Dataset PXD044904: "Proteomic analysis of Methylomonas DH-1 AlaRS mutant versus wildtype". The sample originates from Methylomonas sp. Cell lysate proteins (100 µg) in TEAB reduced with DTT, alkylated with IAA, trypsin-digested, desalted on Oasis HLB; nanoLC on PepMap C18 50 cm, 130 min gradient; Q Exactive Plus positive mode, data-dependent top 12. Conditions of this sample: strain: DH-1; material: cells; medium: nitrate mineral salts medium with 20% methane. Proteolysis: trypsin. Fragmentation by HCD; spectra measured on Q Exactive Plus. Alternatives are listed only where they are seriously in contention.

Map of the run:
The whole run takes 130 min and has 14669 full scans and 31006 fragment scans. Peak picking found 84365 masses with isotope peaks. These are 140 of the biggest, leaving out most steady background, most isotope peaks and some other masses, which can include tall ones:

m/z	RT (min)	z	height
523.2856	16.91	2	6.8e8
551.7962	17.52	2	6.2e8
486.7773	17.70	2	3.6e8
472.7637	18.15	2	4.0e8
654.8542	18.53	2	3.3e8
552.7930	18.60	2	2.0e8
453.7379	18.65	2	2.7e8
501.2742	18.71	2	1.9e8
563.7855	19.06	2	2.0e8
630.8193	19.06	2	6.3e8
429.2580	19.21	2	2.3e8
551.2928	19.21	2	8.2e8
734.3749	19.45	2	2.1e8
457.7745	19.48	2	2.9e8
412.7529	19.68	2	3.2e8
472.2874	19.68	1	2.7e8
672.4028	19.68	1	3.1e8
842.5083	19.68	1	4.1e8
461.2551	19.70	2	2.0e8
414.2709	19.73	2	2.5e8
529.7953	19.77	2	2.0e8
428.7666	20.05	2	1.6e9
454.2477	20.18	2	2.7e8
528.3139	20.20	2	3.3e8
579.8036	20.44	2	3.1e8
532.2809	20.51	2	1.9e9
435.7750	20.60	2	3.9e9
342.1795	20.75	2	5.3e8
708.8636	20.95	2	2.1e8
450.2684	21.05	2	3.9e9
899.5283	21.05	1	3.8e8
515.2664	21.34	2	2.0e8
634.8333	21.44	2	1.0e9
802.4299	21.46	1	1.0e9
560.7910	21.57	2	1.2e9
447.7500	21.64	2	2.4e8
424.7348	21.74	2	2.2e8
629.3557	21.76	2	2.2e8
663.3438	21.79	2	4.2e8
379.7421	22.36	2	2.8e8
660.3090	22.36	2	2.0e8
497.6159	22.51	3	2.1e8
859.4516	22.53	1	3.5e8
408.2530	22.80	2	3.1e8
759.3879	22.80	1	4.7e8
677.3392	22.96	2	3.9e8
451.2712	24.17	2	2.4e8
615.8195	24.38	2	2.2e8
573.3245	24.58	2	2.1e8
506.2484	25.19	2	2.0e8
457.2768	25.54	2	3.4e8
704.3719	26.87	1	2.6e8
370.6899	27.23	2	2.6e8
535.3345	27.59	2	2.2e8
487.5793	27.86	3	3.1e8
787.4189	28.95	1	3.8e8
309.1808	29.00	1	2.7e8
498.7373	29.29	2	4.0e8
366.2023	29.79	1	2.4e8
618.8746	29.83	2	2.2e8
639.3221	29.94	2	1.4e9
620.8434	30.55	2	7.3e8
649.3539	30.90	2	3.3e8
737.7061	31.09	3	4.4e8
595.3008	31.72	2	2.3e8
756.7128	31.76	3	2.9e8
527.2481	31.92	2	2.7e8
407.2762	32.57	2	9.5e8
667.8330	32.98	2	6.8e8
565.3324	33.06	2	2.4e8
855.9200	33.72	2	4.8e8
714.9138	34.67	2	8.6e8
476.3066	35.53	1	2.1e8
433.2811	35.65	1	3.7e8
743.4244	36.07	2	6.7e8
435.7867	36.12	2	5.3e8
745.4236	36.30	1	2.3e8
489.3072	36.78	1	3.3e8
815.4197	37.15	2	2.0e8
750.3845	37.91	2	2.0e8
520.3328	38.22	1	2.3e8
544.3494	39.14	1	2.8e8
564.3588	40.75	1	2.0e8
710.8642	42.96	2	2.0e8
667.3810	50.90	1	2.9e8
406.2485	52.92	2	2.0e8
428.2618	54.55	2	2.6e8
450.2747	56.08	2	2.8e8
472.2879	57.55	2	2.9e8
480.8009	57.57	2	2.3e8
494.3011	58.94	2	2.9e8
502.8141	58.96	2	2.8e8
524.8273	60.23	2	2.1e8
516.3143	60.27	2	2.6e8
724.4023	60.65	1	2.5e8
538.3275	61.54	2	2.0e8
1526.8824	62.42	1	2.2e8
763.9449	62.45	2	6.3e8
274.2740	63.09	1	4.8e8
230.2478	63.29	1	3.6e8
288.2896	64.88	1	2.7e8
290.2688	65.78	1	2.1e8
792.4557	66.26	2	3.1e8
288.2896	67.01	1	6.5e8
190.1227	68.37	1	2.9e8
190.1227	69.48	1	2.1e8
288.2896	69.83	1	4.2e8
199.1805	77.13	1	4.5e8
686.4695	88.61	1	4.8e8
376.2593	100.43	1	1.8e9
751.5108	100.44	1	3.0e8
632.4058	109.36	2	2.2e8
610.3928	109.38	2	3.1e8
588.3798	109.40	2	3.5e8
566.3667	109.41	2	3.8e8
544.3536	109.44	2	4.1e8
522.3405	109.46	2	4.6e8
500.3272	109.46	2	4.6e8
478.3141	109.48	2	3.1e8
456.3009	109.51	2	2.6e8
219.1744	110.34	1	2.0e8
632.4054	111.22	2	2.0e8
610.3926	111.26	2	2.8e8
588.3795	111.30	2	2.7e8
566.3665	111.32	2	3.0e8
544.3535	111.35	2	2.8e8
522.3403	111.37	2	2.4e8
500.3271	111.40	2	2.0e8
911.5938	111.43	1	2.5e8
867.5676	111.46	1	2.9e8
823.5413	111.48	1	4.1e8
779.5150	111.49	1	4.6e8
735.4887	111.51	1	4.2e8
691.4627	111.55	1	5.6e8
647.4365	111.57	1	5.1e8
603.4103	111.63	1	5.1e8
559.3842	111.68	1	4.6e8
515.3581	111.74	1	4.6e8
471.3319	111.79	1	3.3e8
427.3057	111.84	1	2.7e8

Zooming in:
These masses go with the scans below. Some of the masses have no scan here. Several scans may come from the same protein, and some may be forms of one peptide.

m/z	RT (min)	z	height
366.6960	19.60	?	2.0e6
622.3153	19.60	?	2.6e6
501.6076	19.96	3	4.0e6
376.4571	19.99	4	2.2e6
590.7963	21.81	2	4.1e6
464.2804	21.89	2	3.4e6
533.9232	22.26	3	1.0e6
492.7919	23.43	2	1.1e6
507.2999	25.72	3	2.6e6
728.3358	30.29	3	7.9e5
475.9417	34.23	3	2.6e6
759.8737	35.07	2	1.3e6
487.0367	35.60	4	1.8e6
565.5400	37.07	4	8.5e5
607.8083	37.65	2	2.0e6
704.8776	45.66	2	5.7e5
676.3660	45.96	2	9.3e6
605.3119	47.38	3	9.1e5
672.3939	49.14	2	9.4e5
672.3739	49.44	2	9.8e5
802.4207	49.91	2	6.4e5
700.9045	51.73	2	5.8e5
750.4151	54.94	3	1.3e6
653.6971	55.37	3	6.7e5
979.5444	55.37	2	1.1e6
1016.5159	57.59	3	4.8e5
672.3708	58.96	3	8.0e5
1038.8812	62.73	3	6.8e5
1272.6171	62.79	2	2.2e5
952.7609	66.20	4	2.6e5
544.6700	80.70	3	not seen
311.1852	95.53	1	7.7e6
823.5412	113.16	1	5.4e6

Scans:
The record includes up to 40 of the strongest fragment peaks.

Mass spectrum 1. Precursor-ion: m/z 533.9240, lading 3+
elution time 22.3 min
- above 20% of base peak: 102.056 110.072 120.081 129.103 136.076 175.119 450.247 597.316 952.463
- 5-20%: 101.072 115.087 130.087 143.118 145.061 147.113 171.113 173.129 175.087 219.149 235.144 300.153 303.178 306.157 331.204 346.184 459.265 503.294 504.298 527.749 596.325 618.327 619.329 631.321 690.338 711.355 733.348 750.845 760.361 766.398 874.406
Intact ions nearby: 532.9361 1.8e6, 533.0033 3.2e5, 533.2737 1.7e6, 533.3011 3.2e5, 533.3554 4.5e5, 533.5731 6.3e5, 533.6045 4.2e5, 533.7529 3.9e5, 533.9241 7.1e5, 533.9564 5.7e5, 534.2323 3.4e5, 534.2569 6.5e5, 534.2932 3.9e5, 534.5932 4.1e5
Fragment assignments: 120.081 [imm(F)], 175.119 [y1], 450.247 [y3], 136.076 [imm(Y)], 102.056 [imm(E)], 597.316 [y4], 631.321 [b5], 235.144 [a2], 303.178 [y2], 874.406 [b7], 760.361 [b6], 101.072 [imm(Q)], 750.845 [y11^2+]
What it could be:
  VYRPDENEFFQR [99%]
Source protein: Hopanoid biosynthesis-associated RND transporter HpnN (A1356_09890, A0AA91I6S3, Methylomonas koyamae)

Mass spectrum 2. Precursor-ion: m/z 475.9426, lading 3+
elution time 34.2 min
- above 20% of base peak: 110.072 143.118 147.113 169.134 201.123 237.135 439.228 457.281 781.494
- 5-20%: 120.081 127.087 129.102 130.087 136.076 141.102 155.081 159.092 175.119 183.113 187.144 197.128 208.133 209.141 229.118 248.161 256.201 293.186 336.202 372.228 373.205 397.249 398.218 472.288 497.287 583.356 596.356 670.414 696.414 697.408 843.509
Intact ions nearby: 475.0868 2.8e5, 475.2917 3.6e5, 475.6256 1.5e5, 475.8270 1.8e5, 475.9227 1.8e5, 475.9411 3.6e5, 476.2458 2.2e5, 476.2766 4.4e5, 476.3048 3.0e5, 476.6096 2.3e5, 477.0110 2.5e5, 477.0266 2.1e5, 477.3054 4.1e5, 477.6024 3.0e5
Fragment assignments: 201.123 [a2], 457.281 [internal-PVFL], 110.072 [imm(H)], 147.113 [y1], 129.102 [y1-H2O], 120.081 [imm(F)], 843.509 [y7], 130.087 [y1-NH3], 229.118 [b2], 398.218 [internal-FLH], 336.202 [internal-HVV], 583.356 [y5], 248.161 [y2], 497.287 [internal-VFLH]
What it could be:
  DLTGPVFLHVVTK [80%]
  another sequence or form [20%]
Source protein: 1-deoxy-D-xylulose-5-phosphate synthase (A1507_23020, A0A177NSE2, Methylomonas koyamae), if the peptide is right

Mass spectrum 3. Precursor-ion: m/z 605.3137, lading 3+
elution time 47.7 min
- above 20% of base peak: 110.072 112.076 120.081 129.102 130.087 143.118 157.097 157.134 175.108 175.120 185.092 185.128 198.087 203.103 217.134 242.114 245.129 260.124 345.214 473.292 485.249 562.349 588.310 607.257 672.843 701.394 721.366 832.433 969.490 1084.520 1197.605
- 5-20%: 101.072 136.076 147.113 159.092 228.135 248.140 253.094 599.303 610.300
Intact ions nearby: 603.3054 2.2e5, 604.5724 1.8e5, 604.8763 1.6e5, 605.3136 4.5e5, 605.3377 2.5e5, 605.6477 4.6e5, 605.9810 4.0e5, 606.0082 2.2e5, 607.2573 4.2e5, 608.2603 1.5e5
Fragment assignments: 242.114 [b3-H2O], 721.366 [y12^2+], 245.129 [internal-PF], 969.490 [y8], 217.134 [internal-PF-CO], 832.433 [y7], 120.081 [imm(F)], 185.092 [b2-H2O], 175.108 [a2], 701.394 [y6], 1084.520 [y9], 110.072 [imm(H)], 203.103 [b2], 260.124 [b3], 485.249 [y8^2+], 175.120 [y1], 1197.605 [y10], 588.310 [y5], 672.843 [y11^2+], 228.135 [internal-QV], 599.303 [y10^2+], 101.072 [imm(Q)], 253.094 [internal-DH], 610.300 [internal-PFLDH]
What it could be:
  TTGLPFLDHMLDQVAR [99%]
Source protein: Imidazoleglycerol-phosphate dehydratase (hisB, A0A177NF64, Methylomonas koyamae)

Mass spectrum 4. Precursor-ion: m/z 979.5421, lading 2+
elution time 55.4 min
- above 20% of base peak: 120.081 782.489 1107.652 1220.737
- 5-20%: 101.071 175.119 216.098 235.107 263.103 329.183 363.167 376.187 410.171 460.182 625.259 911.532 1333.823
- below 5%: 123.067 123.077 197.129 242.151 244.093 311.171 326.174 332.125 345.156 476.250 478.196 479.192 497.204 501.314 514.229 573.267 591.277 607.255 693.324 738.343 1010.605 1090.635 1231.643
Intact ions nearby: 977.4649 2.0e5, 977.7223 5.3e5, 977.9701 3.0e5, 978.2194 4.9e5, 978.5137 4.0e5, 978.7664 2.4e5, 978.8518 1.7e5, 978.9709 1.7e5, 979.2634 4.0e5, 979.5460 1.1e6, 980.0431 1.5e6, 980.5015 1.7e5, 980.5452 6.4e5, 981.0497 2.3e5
Fragment assignments: 1107.652 [y10], 1220.737 [y11], 782.489 [y7], 120.081 [imm(F)], 263.103 [b2], 216.098 [internal-SQ], 1333.823 [y12], 175.119 [y1], 235.107 [a2], 101.071 [imm(Q)], 329.183 [internal-SQI], 363.167 [internal-FSQ], 911.532 [y8], 410.171 [b3], 625.259 [b5], 479.192 [b4-H2O], 738.343 [b6], 345.156 [internal-FSQ-H2O], 607.255 [b5-H2O], 497.204 [b4], 476.250 [internal-FSQI], 311.171 [internal-SQI-H2O], 501.314 [y4], 326.174 [internal-PVE], 197.129 [internal-PV], 242.151 [internal-QI], 1090.635 [y10-NH3], 478.196 [internal-DFSQ], 1010.605 [y9]
What it could be:
  FDFSQILPVEPAINVIR [99%]
Source protein: Hopanoid biosynthesis-associated RND transporter HpnN (A1356_09890, A0AA91I6S3, Methylomonas koyamae)

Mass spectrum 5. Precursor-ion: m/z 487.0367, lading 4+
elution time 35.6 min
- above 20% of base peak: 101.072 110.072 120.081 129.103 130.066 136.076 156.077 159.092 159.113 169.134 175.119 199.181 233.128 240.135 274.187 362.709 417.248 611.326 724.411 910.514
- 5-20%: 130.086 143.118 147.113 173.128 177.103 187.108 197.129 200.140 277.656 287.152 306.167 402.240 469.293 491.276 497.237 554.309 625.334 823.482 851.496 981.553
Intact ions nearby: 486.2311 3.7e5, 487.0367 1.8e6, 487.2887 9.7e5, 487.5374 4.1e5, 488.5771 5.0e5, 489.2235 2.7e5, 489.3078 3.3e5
Fragment assignments: 611.326 [y5], 724.411 [y6], 175.119 [y1], 199.181 [a2], 110.072 [imm(H)], 159.113 [internal-SV-CO], 169.134 [b3-H2O^2+], 910.514 [y8], 362.709 [y6^2+], 417.248 [y3], 306.167 [y5^2+], 851.496 [b8], 497.237 [internal-PVGEN], 554.309 [y4], 277.656 [y4^2+], 981.553 [y9], 197.129 [internal-PV], 491.276 [y9^2+], 823.482 [y7], 187.108 [internal-SV]
What it could be:
  LLKPVGENIASVIGHLER [99%]
Source protein: Chromosome segregation protein SMC (A1507_03325, A0A177N204, Methylomonas koyamae)

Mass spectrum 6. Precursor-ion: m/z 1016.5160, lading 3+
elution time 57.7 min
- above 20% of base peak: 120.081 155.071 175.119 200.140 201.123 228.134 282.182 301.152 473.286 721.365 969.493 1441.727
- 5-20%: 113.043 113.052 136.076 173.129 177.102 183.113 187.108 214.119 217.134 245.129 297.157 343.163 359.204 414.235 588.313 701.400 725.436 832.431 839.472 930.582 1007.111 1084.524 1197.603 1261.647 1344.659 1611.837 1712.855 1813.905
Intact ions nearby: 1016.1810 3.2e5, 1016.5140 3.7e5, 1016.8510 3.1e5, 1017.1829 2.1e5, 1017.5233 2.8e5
Fragment assignments: 1441.727 [y12], 721.365 [y12^2+], 969.493 [y8], 473.286 [y4], 228.134 [internal-NL], 201.123 [b2], 200.140 [internal-NL-CO], 301.152 [internal-SVN], 282.182 [b3-H2O], 120.081 [imm(F)], 175.119 [y1], 1611.837 [y14], 1084.524 [y9], 414.235 [b4], 214.119 [internal-VN], 832.431 [y7], 1197.603 [y10], 701.400 [y6], 183.113 [b2-H2O], 1344.659 [y11], 343.163 [internal-NLD], 173.129 [a2], 187.108 [internal-SV], 588.313 [y5], 1813.905 [y16], 1712.855 [y15], 245.129 [internal-PF], 217.134 [internal-PF-CO]
What it could be:
  ISVNLDGTGSAAFTTGLPFLDHMLDQVAR with an M+1 precursor [99%]
Source protein: Imidazoleglycerol-phosphate dehydratase (hisB, A0A177NF64, Methylomonas koyamae)

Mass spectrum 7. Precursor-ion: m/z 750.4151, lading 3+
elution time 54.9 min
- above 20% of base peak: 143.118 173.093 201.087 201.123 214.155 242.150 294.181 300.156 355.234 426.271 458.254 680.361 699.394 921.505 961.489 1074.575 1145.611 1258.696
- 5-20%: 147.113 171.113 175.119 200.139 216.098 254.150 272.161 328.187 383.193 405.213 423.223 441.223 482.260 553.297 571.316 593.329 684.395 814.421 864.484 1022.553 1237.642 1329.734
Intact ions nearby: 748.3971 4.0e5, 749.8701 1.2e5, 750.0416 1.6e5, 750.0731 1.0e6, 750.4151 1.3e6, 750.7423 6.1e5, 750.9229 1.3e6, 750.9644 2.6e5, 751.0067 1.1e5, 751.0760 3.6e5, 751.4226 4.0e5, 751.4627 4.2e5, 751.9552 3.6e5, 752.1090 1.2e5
Fragment assignments: 242.150 [internal-GLA], 201.087 [b2], 921.505 [y9], 680.361 [y6], 300.156 [b3], 173.093 [a2], 294.181 [y2], 1022.553 [y10], 593.329 [y5], 328.187 [internal-LVD], 272.161 [a3], 405.213 [y3-H2O], 553.297 [b6-H2O], 147.113 [y1], 216.098 [internal-ASG], 684.395 [b7], 1237.642 [y12], 423.223 [y3], 864.484 [y8]
What it could be:
  AEVASLLVDISQTGLASGLEFK with an M+1 precursor [90%]
Source protein: Pilus assembly protein PilO (A1507_10800, A0A177NII6, Methylomonas koyamae)

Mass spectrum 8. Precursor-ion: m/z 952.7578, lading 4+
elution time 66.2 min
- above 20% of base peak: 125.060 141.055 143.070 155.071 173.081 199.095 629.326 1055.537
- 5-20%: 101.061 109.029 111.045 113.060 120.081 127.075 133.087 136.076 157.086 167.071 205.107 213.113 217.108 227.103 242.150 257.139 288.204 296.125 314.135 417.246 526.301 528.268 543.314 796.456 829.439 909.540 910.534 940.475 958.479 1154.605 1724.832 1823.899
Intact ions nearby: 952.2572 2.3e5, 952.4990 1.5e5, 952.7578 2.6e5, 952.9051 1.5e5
Fragment assignments: 1055.537 [y9], 629.326 [y5], 829.439 [y7], 528.268 [y9^2+], 288.204 [y2], 314.135 [internal-PES], 417.246 [y3], 120.081 [imm(F)], 242.150 [b2], 543.314 [b5], 940.475 [y17^2+], 910.534 [b9-NH3], 909.540 [b9-H2O], 958.479 [y8], 296.125 [internal-PES-H2O], 796.456 [b8-H2O], 1154.605 [y10]
What it could be:
  IQTSLLGTLPTVMNELLTGFHAAEIVPESIPDEIR with an M+3 precursor [70%]
  IQTSLLGTLPTVMN[Deamidated]ELLTGFHAAEIVPESIPDEIR with an M+2 precursor [20%]
Either deamidation, or the instrument picked a heavier isotope.
Source protein: Hopanoid biosynthesis-associated RND transporter HpnN (A1356_09890, A0AA91I6S3, Methylomonas koyamae)

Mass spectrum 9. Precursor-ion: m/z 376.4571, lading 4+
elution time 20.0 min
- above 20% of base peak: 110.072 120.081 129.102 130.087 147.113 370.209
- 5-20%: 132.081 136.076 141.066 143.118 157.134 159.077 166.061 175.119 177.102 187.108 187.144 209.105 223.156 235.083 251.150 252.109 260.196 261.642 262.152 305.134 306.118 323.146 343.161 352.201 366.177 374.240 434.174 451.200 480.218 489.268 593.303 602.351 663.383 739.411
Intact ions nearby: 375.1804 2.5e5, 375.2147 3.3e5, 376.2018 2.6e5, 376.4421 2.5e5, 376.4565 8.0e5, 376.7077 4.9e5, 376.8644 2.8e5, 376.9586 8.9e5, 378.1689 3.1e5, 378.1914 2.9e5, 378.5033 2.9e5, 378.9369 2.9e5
Fragment assignments: 110.072 [imm(H)], 129.102 [y1-H2O], 147.113 [y1], 370.209 [y6^2+], 130.087 [y1-NH3], 602.351 [y5], 252.109 [internal-NH], 251.150 [internal-LH], 323.146 [b3], 739.411 [y6], 489.268 [y4], 343.161 [internal-IDN], 223.156 [internal-LH-CO], 306.118 [b3-NH3], 480.218 [internal-HIDN], 260.196 [y2], 434.174 [b5-NH3], 209.105 [internal-HA], 374.240 [y3], 366.177 [internal-HID], 305.134 [b3-H2O], 352.201 [internal-TLH]
What it could be:
  ANHAGVTLHIDNLK [99%]
Source protein: Imidazoleglycerol-phosphate dehydratase (hisB, A0A177NF64, Methylomonas koyamae)

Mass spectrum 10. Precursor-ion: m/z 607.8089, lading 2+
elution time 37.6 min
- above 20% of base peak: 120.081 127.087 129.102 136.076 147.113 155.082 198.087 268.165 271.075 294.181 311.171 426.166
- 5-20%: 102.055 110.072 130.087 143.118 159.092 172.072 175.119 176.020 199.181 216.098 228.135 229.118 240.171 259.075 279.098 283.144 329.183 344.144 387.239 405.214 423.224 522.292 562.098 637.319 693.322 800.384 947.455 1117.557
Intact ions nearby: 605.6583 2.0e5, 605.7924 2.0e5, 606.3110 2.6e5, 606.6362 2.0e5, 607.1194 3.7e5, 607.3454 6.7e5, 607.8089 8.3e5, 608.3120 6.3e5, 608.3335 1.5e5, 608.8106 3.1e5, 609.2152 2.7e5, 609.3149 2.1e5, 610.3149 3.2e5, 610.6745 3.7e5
Fragment assignments: 155.082 [b2], 120.081 [imm(F)], 294.181 [y2], 268.165 [b3], 129.102 [y1-H2O], 147.113 [y1], 127.087 [a2], 136.076 [imm(Y)], 426.166 [internal-FYD], 130.087 [y1-NH3], 405.214 [y3-H2O], 800.384 [y6], 522.292 [y4], 947.455 [y7], 1117.557 [y9], 229.118 [internal-VE], 423.224 [y3], 637.319 [y5], 240.171 [a3], 102.055 [imm(E)], 279.098 [internal-YD], 693.322 [b6], 344.144 [internal-DVE]
What it could be:
  PGLFYDVEFK [99%]
Source protein: Imidazoleglycerol-phosphate dehydratase (hisB, A0A177NF64, Methylomonas koyamae)

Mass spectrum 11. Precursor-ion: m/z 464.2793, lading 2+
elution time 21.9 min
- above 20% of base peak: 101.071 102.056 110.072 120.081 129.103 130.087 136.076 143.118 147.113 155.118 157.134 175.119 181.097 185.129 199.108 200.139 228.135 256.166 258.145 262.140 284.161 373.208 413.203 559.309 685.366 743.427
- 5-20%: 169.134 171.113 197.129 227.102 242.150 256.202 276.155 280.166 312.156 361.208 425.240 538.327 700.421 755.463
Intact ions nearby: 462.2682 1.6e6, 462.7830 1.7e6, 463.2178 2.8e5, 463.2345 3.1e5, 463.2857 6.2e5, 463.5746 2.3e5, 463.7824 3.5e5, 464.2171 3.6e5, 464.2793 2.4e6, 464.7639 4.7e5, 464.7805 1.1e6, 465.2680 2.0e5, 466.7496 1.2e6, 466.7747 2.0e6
Fragment assignments: 157.134 [a2], 559.309 [y5], 185.129 [b2], 129.103 [y1-H2O], 147.113 [y1], 130.087 [y1-NH3], 256.166 [b3], 413.203 [internal-PTVD], 262.140 [y2], 743.427 [y7], 361.208 [y3]
What it could be:
  LAALPTVDK [99%]
Source protein: Hopanoid biosynthesis-associated RND transporter HpnN (A1356_09890, A0AA91I6S3, Methylomonas koyamae)

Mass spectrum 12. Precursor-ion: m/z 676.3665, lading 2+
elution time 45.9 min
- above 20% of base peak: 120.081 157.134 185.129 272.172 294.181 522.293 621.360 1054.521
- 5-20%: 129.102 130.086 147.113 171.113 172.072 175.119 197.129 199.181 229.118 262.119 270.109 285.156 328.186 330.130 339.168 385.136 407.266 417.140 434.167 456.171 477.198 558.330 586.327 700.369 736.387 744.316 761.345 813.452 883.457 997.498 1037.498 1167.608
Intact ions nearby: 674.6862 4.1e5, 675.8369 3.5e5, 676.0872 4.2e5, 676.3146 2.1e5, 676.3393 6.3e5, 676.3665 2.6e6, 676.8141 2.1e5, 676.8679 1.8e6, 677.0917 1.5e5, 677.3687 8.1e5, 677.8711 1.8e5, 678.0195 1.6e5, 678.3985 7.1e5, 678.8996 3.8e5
Fragment assignments: 157.134 [a2], 185.129 [b2], 1054.521 [y9], 522.293 [y4], 294.181 [y2], 120.081 [imm(F)], 621.360 [y5], 407.266 [y3], 736.387 [y6], 147.113 [y1], 883.457 [y7], 1167.608 [y10], 997.498 [y8], 129.102 [y1-H2O], 330.130 [internal-DVD], 171.113 [internal-IG], 285.156 [internal-IGN], 434.167 [internal-GNFD], 477.198 [internal-FDVD], 130.086 [y1-NH3], 172.072 [internal-GN], 229.118 [internal-DL], 1037.498 [y9-NH3], 328.186 [internal-VDL], 262.119 [internal-NF]
What it could be:
  ALIGNFDVDLFK [99%]
Source protein: Imidazoleglycerol-phosphate dehydratase (hisB, A0A177NF64, Methylomonas koyamae)

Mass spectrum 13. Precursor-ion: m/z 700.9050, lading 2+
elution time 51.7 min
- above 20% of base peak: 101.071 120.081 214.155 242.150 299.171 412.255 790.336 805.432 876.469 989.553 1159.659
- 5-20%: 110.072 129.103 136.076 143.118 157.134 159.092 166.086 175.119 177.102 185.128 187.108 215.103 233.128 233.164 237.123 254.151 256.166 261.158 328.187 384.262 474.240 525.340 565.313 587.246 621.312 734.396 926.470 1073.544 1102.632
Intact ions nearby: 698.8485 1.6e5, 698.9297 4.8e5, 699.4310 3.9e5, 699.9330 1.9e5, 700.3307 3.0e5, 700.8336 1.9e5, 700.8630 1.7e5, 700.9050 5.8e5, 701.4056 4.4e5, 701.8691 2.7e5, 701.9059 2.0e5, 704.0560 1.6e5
Fragment assignments: 214.155 [a2], 299.171 [b3], 989.553 [y9], 1159.659 [y11], 876.469 [y8], 242.150 [b2], 101.071 [a1], 805.432 [y7], 120.081 [imm(F)], 412.255 [b4], 734.396 [y6], 621.312 [y5], 175.119 [y1], 384.262 [a4], 1102.632 [y10], 185.128 [internal-LA], 474.240 [y4], 261.158 [internal-LF], 256.166 [internal-LAA], 525.340 [b5], 233.164 [internal-LF-CO], 157.134 [internal-LA-CO]
What it could be:
  [Carbamidomethyl]-ALGILAALFQGNR [65%]
  another sequence or form [35%]
Source protein: Chromosome segregation protein SMC (A1507_03325, A0A177N204, Methylomonas koyamae), if the peptide is right

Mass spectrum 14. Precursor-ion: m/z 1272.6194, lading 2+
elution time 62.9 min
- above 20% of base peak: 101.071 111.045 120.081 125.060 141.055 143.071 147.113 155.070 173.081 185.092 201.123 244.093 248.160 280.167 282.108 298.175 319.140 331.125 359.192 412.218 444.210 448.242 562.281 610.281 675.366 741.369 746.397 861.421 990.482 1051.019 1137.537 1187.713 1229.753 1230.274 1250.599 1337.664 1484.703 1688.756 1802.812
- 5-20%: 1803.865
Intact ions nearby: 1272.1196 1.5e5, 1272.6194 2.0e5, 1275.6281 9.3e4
Fragment assignments: 1137.537 [y10], 562.281 [y5], 331.125 [internal-SQD], 248.160 [y2], 244.093 [internal-QD], 444.210 [b4], 1337.664 [y12], 746.397 [y7], 448.242 [y4], 990.482 [y9], 1484.703 [y13], 412.218 [internal-PSLN], 741.369 [b7], 861.421 [y8], 675.366 [y6], 101.071 [imm(Q)], 185.092 [internal-PS], 120.081 [imm(F)], 359.192 [y3-H2O], 319.140 [internal-NGF], 298.175 [internal-PSL], 610.281 [b6-H2O], 201.123 [b2], 280.167 [internal-PSL-H2O], 147.113 [y1]
What it could be:
  ISQDPSLNGFFSIFEDALNAETK with an M+1 precursor [75%]
  ISQDPSLN[Deamidated]GFFSIFEDALNAETK [25%]
Either deamidation, or the instrument picked a heavier isotope.
Source protein: Hopanoid biosynthesis-associated RND transporter HpnN (A1356_09890, A0AA91I6S3, Methylomonas koyamae)

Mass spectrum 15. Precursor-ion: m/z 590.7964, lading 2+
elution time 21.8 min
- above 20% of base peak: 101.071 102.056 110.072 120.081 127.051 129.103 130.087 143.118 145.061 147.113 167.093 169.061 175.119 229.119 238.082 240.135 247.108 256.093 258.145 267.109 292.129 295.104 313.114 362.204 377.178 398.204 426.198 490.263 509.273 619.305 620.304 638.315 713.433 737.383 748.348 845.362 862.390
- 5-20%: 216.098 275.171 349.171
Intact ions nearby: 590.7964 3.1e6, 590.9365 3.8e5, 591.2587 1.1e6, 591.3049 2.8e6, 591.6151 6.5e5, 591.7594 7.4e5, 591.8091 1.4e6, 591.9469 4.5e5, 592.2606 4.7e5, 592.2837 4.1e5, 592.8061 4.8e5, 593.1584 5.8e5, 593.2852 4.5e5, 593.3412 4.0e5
Fragment assignments: 737.383 [y6], 120.081 [imm(F)], 313.114 [b4-H2O], 638.315 [y5], 129.103 [y1-H2O], 362.204 [y3], 509.273 [y4], 258.145 [y2-NH3], 147.113 [y1], 102.056 [a1], 426.198 [b5-H2O], 169.061 [b2-H2O], 145.061 [internal-GS], 256.093 [b3-H2O], 130.087 [y1-NH3], 620.304 [y5-H2O], 127.051 [internal-GS-H2O], 229.119 [internal-VE], 101.071 [imm(Q)], 275.171 [y2], 216.098 [internal-SQ]
What it could be:
  EGSGLVEFSQK [99%]
Source protein: 1-deoxy-D-xylulose-5-phosphate synthase (A1507_23020, A0A177NSE2, Methylomonas koyamae)

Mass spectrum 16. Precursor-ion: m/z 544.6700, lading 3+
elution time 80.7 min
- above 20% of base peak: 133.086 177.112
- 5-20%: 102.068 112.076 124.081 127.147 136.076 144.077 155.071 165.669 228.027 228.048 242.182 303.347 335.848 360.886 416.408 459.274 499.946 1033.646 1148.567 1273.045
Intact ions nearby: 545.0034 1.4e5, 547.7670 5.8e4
Fragment assignments: -
What it could be: no reliable match

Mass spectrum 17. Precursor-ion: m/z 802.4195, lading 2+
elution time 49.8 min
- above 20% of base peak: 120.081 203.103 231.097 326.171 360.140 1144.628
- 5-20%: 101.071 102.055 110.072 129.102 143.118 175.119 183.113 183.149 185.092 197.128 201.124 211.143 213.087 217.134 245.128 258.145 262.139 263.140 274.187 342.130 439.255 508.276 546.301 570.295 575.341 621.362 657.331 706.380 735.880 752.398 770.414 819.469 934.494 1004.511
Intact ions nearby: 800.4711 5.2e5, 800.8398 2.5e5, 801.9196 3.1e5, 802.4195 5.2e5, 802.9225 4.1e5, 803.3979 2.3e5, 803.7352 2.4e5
Fragment assignments: 231.097 [b2], 360.140 [b3], 203.103 [a2], 1144.628 [y10], 326.171 [internal-EVP], 201.124 [internal-SL], 439.255 [internal-EVPI], 183.149 [internal-PI-CO], 575.341 [y5], 183.113 [internal-SL-H2O], 934.494 [y8], 570.295 [internal-PIDLM], 197.128 [internal-VP], 129.102 [y1-H2O], 211.143 [internal-PI], 102.055 [imm(E)], 819.469 [y7], 706.380 [y6], 657.331 [internal-PIDLMS], 262.139 [y2], 342.130 [b3-H2O], 213.087 [b2-H2O]
What it could be:
  TEEVPIDLMSLIDK with an M+1 precursor [99%]
Source protein: Hopanoid biosynthesis-associated RND transporter HpnN (A1356_09890, A0AA91I6S3, Methylomonas koyamae)

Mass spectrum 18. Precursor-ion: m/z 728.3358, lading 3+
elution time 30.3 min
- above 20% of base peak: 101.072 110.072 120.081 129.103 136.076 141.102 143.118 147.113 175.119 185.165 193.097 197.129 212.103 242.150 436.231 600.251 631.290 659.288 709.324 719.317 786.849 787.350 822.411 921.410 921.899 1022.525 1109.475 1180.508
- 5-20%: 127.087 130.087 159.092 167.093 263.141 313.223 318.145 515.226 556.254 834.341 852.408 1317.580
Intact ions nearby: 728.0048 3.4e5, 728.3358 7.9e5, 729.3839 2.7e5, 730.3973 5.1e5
Fragment assignments: 242.150 [b3], 110.072 [imm(H)], 1109.475 [y9], 1180.508 [y10], 175.119 [y1], 719.317 [y5], 120.081 [imm(F)], 787.350 [y14^2+ isotope], 136.076 [imm(Y)], 786.849 [y14^2+], 659.288 [y11^2+], 101.072 [a2], 1317.580 [y11], 834.341 [y6], 556.254 [y4]
What it could be:
  AGLVGPDGPTHAGAFDYSYMR with an M+1 precursor [90%]
Source protein: 1-deoxy-D-xylulose-5-phosphate synthase (A1507_23020, A0A177NSE2, Methylomonas koyamae)

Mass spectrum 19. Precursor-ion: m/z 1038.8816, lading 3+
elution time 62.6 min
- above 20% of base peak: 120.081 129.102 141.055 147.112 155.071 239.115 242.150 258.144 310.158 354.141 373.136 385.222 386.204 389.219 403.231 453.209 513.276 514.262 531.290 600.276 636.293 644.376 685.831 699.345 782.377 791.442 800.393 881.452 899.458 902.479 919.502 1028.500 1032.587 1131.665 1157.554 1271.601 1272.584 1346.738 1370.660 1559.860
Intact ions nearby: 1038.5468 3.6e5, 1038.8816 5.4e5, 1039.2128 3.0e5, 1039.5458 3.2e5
Fragment assignments: 699.345 [b6], 791.442 [y6], 1032.587 [y8], 1346.738 [y12], 685.831 [b12^2+], 1370.660 [b12], 531.290 [y4], 644.376 [y5], 899.458 [b8], 919.502 [y7], 881.452 [b8-H2O], 239.115 [b2], 600.276 [b5], 1271.601 [b11], 453.209 [b4], 1131.665 [y9], 800.393 [b7], 782.377 [b7-H2O], 902.479 [y7-NH3], 514.262 [y4-NH3], 636.293 [b11^2+], 1559.860 [y15], 403.231 [y3], 120.081 [imm(F)], 513.276 [y4-H2O], 147.112 [y1], 1028.500 [b9], 385.222 [y3-H2O], 242.150 [internal-LQ], 1157.554 [b10], 386.204 [y3-NH3], 258.144 [y2-NH3], 389.219 [internal-LQF], 373.136 [internal-EEN], 129.102 [y1-H2O], 354.141 [b3]
What it could be:
  THDVFVTVEENVLAGGVGSAVLQFLQQQK with an M+1 precursor [99%]
Source protein: 1-deoxy-D-xylulose-5-phosphate synthase (A1507_23020, A0A177NSE2, Methylomonas koyamae)

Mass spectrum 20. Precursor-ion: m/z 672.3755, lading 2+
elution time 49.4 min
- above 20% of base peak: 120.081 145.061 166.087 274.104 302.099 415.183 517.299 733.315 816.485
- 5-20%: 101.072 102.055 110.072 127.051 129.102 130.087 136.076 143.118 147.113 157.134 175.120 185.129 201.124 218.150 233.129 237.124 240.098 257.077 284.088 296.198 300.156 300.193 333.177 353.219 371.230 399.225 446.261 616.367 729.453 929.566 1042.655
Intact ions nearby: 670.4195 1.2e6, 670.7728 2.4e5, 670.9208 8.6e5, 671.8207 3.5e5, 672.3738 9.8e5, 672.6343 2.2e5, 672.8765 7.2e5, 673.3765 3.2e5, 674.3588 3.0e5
Fragment assignments: 302.099 [b2], 274.104 [a2], 816.485 [y8], 415.183 [b3], 145.061 [a1], 517.299 [y5], 929.566 [y9], 218.150 [y2], 333.177 [y3], 284.088 [b2-H2O], 616.367 [y6], 446.261 [y4], 129.102 [y1-H2O], 201.124 [y2-NH3], 102.055 [imm(E)], 1042.655 [y10], 147.113 [y1], 300.193 [internal-SLV], 371.230 [internal-SLVA], 185.129 [internal-AL], 300.156 [internal-ALD], 157.134 [internal-AL-CO], 130.087 [y1-NH3], 729.453 [y7], 399.225 [internal-VALD]
What it could be:
  [Carbamyl]-EELLSLVALDAK [85%]
  another sequence or form [15%]
Source protein: 1-deoxy-D-xylulose-5-phosphate synthase (A1507_23020, A0A177NSE2, Methylomonas koyamae)

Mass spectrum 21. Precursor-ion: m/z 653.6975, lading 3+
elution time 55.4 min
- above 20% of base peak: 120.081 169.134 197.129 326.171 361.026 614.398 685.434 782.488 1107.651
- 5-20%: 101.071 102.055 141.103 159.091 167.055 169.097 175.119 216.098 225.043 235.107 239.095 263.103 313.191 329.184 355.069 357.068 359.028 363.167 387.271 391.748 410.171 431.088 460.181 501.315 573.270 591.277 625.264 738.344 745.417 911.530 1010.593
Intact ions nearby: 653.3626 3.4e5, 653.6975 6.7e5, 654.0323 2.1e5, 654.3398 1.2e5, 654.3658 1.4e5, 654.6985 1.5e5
Fragment assignments: 782.488 [y7], 169.134 [internal-PV-CO], 120.081 [imm(F)], 197.129 [internal-PV], 1107.651 [y10], 326.171 [internal-PVE], 685.434 [y6], 614.398 [y5], 501.315 [y4], 169.097 [internal-PA], 911.530 [y8], 175.119 [y1], 391.748 [y7^2+], 263.103 [b2], 738.344 [b6], 216.098 [internal-SQ], 102.055 [imm(E)], 625.264 [b5], 101.071 [imm(Q)], 141.103 [internal-PA-CO], 235.107 [a2], 363.167 [internal-FSQ], 329.184 [internal-SQI], 1010.593 [y9], 410.171 [b3], 387.271 [y3]
What it could be:
  FDFSQILPVEPAINVIR with an M+1 precursor [99%]
Source protein: Hopanoid biosynthesis-associated RND transporter HpnN (A1356_09890, A0AA91I6S3, Methylomonas koyamae)

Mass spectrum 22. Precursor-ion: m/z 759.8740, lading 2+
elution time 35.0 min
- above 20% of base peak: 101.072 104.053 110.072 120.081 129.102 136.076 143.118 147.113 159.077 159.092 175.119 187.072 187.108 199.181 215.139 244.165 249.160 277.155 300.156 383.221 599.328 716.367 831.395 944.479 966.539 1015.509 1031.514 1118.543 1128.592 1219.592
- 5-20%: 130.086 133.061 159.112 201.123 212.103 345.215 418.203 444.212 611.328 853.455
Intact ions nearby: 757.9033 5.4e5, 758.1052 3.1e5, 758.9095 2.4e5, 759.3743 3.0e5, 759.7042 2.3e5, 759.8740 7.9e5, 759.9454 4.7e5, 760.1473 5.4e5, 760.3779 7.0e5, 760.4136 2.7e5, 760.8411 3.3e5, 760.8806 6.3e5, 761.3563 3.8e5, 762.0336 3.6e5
Fragment assignments: 187.072 [b2], 175.119 [y1], 1118.543 [y10], 831.395 [y7], 1219.592 [y11], 716.367 [y6], 1031.514 [y9], 300.156 [b3], 944.479 [y8], 159.077 [a2], 418.203 [y3]
What it could be:
  DALTSSLDNALNER [99%]
Source protein: Chromosome segregation protein SMC (A1507_03325, A0A177N204, Methylomonas koyamae)

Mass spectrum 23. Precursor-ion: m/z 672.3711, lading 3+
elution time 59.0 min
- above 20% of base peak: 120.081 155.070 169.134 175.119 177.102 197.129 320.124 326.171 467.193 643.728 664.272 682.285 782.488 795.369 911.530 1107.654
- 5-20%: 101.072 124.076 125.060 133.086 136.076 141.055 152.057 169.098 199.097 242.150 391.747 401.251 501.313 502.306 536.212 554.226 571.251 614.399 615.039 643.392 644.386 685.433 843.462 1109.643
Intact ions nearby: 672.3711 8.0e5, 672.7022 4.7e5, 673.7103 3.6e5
Against scan 4, the neutral mass is about 57.02 Da heavier. Shared peaks include that scan's y1, y4, y7, y8 and y10. Moved by the same mass: that scan's b2 to 320.124, b3 to 467.193, b4 to 554.226, b5 to 682.285, b6 to 795.369.
Fragment assignments: 782.488 [y7], 1107.654 [y10], 320.124 [b2], 169.134 [internal-PV-CO], 467.193 [b3], 197.129 [internal-PV], 911.530 [y8], 177.102 [a1], 795.369 [b6], 682.285 [b5], 664.272 [b5-H2O], 326.171 [internal-PVE], 120.081 [imm(F)], 175.119 [y1], 501.313 [y4], 554.226 [b4], 536.212 [b4-H2O], 685.433 [y6], 169.098 [internal-PA], 391.747 [y7^2+], 614.399 [y5], 101.072 [imm(Q)], 242.150 [internal-QI]
What it could be:
  [Carbamidomethyl]-FDFSQILPVEPAINVIR [75%]
  another sequence or form [25%]
Source protein: Hopanoid biosynthesis-associated RND transporter HpnN (A1356_09890, A0AA91I6S3, Methylomonas koyamae), if the peptide is right

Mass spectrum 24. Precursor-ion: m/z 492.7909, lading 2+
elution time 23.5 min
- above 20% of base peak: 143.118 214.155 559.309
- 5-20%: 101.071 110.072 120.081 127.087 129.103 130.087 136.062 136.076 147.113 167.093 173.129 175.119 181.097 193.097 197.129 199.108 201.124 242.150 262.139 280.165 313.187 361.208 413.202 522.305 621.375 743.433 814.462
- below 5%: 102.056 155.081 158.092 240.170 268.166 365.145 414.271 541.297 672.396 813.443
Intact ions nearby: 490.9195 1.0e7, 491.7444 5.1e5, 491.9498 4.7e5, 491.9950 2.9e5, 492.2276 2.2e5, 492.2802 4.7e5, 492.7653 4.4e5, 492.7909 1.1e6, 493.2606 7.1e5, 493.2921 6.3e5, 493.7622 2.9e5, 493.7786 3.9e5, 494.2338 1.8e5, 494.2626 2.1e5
Against scan 11, this peptide measures about 57.02 Da heavier. The peaks in common include scan 11's y1, y2, y3, y5 and y7. Moved by the same mass: that scan's b2 to 242.150, b3 to 313.187.
Fragment assignments: 143.118 [a1], 559.309 [y5], 214.155 [a2], 129.103 [y1-H2O], 147.113 [y1], 242.150 [b2], 130.087 [y1-NH3], 413.202 [internal-PTVD], 743.433 [y7], 313.187 [b3], 262.139 [y2], 173.129 [internal-TV-CO], 814.462 [y8], 199.108 [internal-PT], 361.208 [y3], 201.124 [internal-TV], 181.097 [internal-PT-H2O], 672.396 [y6], 541.297 [y5-H2O]
What it could be:
  [Carbamidomethyl]-LAALPTVDK [85%]
  another sequence or form [15%]
Source protein: Hopanoid biosynthesis-associated RND transporter HpnN (A1356_09890, A0AA91I6S3, Methylomonas koyamae)

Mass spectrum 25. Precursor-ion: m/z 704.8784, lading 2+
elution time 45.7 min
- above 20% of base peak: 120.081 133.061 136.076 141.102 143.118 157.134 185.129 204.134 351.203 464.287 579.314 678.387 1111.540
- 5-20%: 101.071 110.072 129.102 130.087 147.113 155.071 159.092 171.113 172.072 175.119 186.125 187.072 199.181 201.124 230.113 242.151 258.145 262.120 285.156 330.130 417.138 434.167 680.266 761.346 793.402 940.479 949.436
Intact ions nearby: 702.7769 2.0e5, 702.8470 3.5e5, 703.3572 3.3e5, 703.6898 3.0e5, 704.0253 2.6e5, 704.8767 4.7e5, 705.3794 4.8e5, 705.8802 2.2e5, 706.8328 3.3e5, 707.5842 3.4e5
Fragment assignments: -
What it could be: not identified

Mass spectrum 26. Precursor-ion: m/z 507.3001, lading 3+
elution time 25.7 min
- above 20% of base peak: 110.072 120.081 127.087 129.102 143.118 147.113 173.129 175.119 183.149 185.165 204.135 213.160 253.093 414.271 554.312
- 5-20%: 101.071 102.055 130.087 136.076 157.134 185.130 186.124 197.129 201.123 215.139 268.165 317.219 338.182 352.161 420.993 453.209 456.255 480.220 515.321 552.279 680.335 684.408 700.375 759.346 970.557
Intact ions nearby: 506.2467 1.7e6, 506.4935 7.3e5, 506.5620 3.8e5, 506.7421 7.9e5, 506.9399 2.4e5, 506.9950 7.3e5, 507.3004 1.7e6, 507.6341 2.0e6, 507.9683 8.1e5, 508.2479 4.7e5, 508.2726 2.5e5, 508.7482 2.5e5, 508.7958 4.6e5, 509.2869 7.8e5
Fragment assignments: 185.165 [a2], 414.271 [y4], 204.135 [y2], 110.072 [imm(H)], 129.102 [y1-H2O], 554.312 [y10^2+], 253.093 [internal-HD], 213.160 [b2], 147.113 [y1], 173.129 [internal-VT-CO], 515.321 [y5], 453.209 [internal-TVHD], 130.087 [y1-NH3], 201.123 [internal-VT], 338.182 [internal-TVH], 352.161 [internal-VHD], 101.071 [imm(Q)], 970.557 [y9], 317.219 [y3], 197.129 [internal-IT-H2O], 186.124 [y2-H2O], 268.165 [internal-PLG], 480.220 [internal-HDVQ], 215.139 [internal-IT]
What it could be:
  IVTVHDVQITPLGK [99%]
Source protein: Pilus assembly protein PilO (A1507_10800, A0A177NII6, Methylomonas koyamae)

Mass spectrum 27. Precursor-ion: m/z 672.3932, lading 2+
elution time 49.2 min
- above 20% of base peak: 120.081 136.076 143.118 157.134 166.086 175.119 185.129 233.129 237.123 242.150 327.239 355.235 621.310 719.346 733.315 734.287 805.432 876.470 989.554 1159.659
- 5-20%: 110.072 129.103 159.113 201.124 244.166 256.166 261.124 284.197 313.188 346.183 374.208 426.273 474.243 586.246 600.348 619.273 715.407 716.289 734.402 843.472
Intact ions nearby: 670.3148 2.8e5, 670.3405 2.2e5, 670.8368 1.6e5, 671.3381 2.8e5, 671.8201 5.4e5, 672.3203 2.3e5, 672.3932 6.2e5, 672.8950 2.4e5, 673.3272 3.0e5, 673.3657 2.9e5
Fragment assignments: 120.081 [imm(F)], 989.554 [y9], 876.470 [y8], 242.150 [b3], 805.432 [y7], 185.129 [b2], 157.134 [a2], 327.239 [a4], 621.310 [y5], 355.235 [b4], 175.119 [y1], 1159.659 [y11], 284.197 [internal-LGI], 734.402 [y6], 474.243 [y4], 346.183 [y3], 256.166 [internal-LAA]
What it could be:
  ALGILAALFQGNR [99%]
Source protein: Chromosome segregation protein SMC (A1507_03325, A0A177N204, Methylomonas koyamae)

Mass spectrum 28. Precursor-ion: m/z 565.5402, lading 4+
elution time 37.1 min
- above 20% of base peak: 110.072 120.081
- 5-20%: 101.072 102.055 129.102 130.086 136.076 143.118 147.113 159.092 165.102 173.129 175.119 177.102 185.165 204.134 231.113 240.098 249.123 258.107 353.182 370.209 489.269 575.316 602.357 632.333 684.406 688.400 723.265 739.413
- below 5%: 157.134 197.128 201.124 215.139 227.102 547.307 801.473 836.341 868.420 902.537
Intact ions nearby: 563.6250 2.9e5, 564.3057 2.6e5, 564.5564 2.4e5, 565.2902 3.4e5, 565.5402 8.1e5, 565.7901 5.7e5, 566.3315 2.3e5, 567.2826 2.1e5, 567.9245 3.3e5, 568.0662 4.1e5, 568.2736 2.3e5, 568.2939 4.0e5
Fragment assignments: 120.081 [imm(F)], 110.072 [imm(H)], 129.102 [y1-H2O], 249.123 [a2], 147.113 [y1], 102.055 [a1], 130.086 [y1-NH3], 101.072 [imm(Q)], 739.413 [y6], 173.129 [internal-VT-CO], 370.209 [y6^2+], 602.357 [y5], 489.269 [y4], 215.139 [internal-TL], 201.124 [internal-VT], 197.128 [internal-TL-H2O]
What it could be:
  EFFQGFANHAGVTLHIDNLK with an M+1 precursor [60%]
  another sequence or form [40%]
Source protein: Imidazoleglycerol-phosphate dehydratase (hisB, A0A177NF64, Methylomonas koyamae), if the peptide is right

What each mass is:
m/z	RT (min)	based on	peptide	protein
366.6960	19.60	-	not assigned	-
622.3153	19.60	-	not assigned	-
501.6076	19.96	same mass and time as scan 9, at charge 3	ANHAGVTLHIDNLK	hisB
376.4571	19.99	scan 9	ANHAGVTLHIDNLK	hisB
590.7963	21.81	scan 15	EGSGLVEFSQK	1-deoxy-D-xylulose-5-phosphate synthase (A0A177NSE2)
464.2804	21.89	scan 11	LAALPTVDK	Hopanoid biosynthesis-associated RND transporter HpnN (A0AA91I6S3)
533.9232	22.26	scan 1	VYRPDENEFFQR	Hopanoid biosynthesis-associated RND transporter HpnN (A0AA91I6S3)
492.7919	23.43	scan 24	[Carbamidomethyl]-LAALPTVDK	Hopanoid biosynthesis-associated RND transporter HpnN (A0AA91I6S3)
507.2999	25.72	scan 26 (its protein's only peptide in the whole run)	IVTVHDVQITPLGK	Pilus assembly protein PilO (A0A177NII6) (rests on one peptide)
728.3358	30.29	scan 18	AGLVGPDGPTHAGAFDYSYMR with an M+1 precursor	1-deoxy-D-xylulose-5-phosphate synthase (A0A177NSE2)
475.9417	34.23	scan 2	DLTGPVFLHVVTK (uncertain)	1-deoxy-D-xylulose-5-phosphate synthase (A0A177NSE2), if the peptide is right
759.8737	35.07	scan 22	DALTSSLDNALNER	Chromosome segregation protein SMC (A0A177N204)
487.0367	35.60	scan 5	LLKPVGENIASVIGHLER	Chromosome segregation protein SMC (A0A177N204)
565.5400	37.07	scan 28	EFFQGFANHAGVTLHIDNLK with an M+1 precursor (uncertain)	hisB, if the peptide is right
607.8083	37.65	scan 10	PGLFYDVEFK	hisB
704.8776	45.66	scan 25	not assigned	-
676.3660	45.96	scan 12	ALIGNFDVDLFK	hisB
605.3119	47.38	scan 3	TTGLPFLDHMLDQVAR	hisB
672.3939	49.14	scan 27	ALGILAALFQGNR	Chromosome segregation protein SMC (A0A177N204)
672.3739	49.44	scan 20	[Carbamyl]-EELLSLVALDAK	1-deoxy-D-xylulose-5-phosphate synthase (A0A177NSE2)
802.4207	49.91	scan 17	TEEVPIDLMSLIDK with an M+1 precursor	Hopanoid biosynthesis-associated RND transporter HpnN (A0AA91I6S3)
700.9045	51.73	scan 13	[Carbamidomethyl]-ALGILAALFQGNR (uncertain)	Chromosome segregation protein SMC (A0A177N204), if the peptide is right
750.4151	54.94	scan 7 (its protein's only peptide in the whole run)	AEVASLLVDISQTGLASGLEFK with an M+1 precursor	Pilus assembly protein PilO (A0A177NII6) (rests on one peptide)
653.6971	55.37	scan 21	FDFSQILPVEPAINVIR with an M+1 precursor	Hopanoid biosynthesis-associated RND transporter HpnN (A0AA91I6S3)
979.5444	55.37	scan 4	FDFSQILPVEPAINVIR	Hopanoid biosynthesis-associated RND transporter HpnN (A0AA91I6S3)
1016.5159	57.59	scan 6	ISVNLDGTGSAAFTTGLPFLDHMLDQVAR with an M+1 precursor	hisB
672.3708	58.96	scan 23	[Carbamidomethyl]-FDFSQILPVEPAINVIR (uncertain)	Hopanoid biosynthesis-associated RND transporter HpnN (A0AA91I6S3), if the peptide is right
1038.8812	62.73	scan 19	THDVFVTVEENVLAGGVGSAVLQFLQQQK with an M+1 precursor	1-deoxy-D-xylulose-5-phosphate synthase (A0A177NSE2)
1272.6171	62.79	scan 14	ISQDPSLNGFFSIFEDALNAETK with an M+1 precursor (uncertain)	Hopanoid biosynthesis-associated RND transporter HpnN (A0AA91I6S3)
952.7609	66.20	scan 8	IQTSLLGTLPTVMNELLTGFHAAEIVPESIPDEIR with an M+3 precursor (uncertain)	Hopanoid biosynthesis-associated RND transporter HpnN (A0AA91I6S3)
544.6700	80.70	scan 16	not assigned	-
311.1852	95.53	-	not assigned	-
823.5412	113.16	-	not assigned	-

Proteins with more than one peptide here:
- Scans 1, 4, 8, 11, 14, 17, 21 and 24: 6 peptides of Hopanoid biosynthesis-associated RND transporter HpnN (A1356_09890, A0AA91I6S3, Methylomonas koyamae). These scans cover residues 111-122, 150-186, 229-245, 536-544 and 642-676 of its 888 residues. Scan 23 may belong here too.
- Scans 3, 6, 9, 10 and 12: 5 peptides of Imidazoleglycerol-phosphate dehydratase (hisB, A0A177NF64, Methylomonas koyamae). These scans cover residues 19-47, 115-124, 126-137 and 144-157 of its 197 residues. Scan 28 may belong here too.
- Scans 5, 22 and 27: 3 peptides of Chromosome segregation protein SMC (A1507_03325, A0A177N204, Methylomonas koyamae). These scans cover residues 50-63, 191-208 and 269-281 of its 400 residues. Scan 13 may belong here too.
- Scans 7 and 26: 2 peptides of Pilus assembly protein PilO (A1507_10800, A0A177NII6, Methylomonas koyamae). These scans cover residues 97-118 and 160-173 of its 207 residues.
- Scans 15, 18, 19 and 20: 4 peptides of 1-deoxy-D-xylulose-5-phosphate synthase (A1507_23020, A0A177NSE2, Methylomonas koyamae). These scans cover residues 302-312, 375-395, 503-531 and 552-563 of its 571 residues. Scan 2 may belong here too.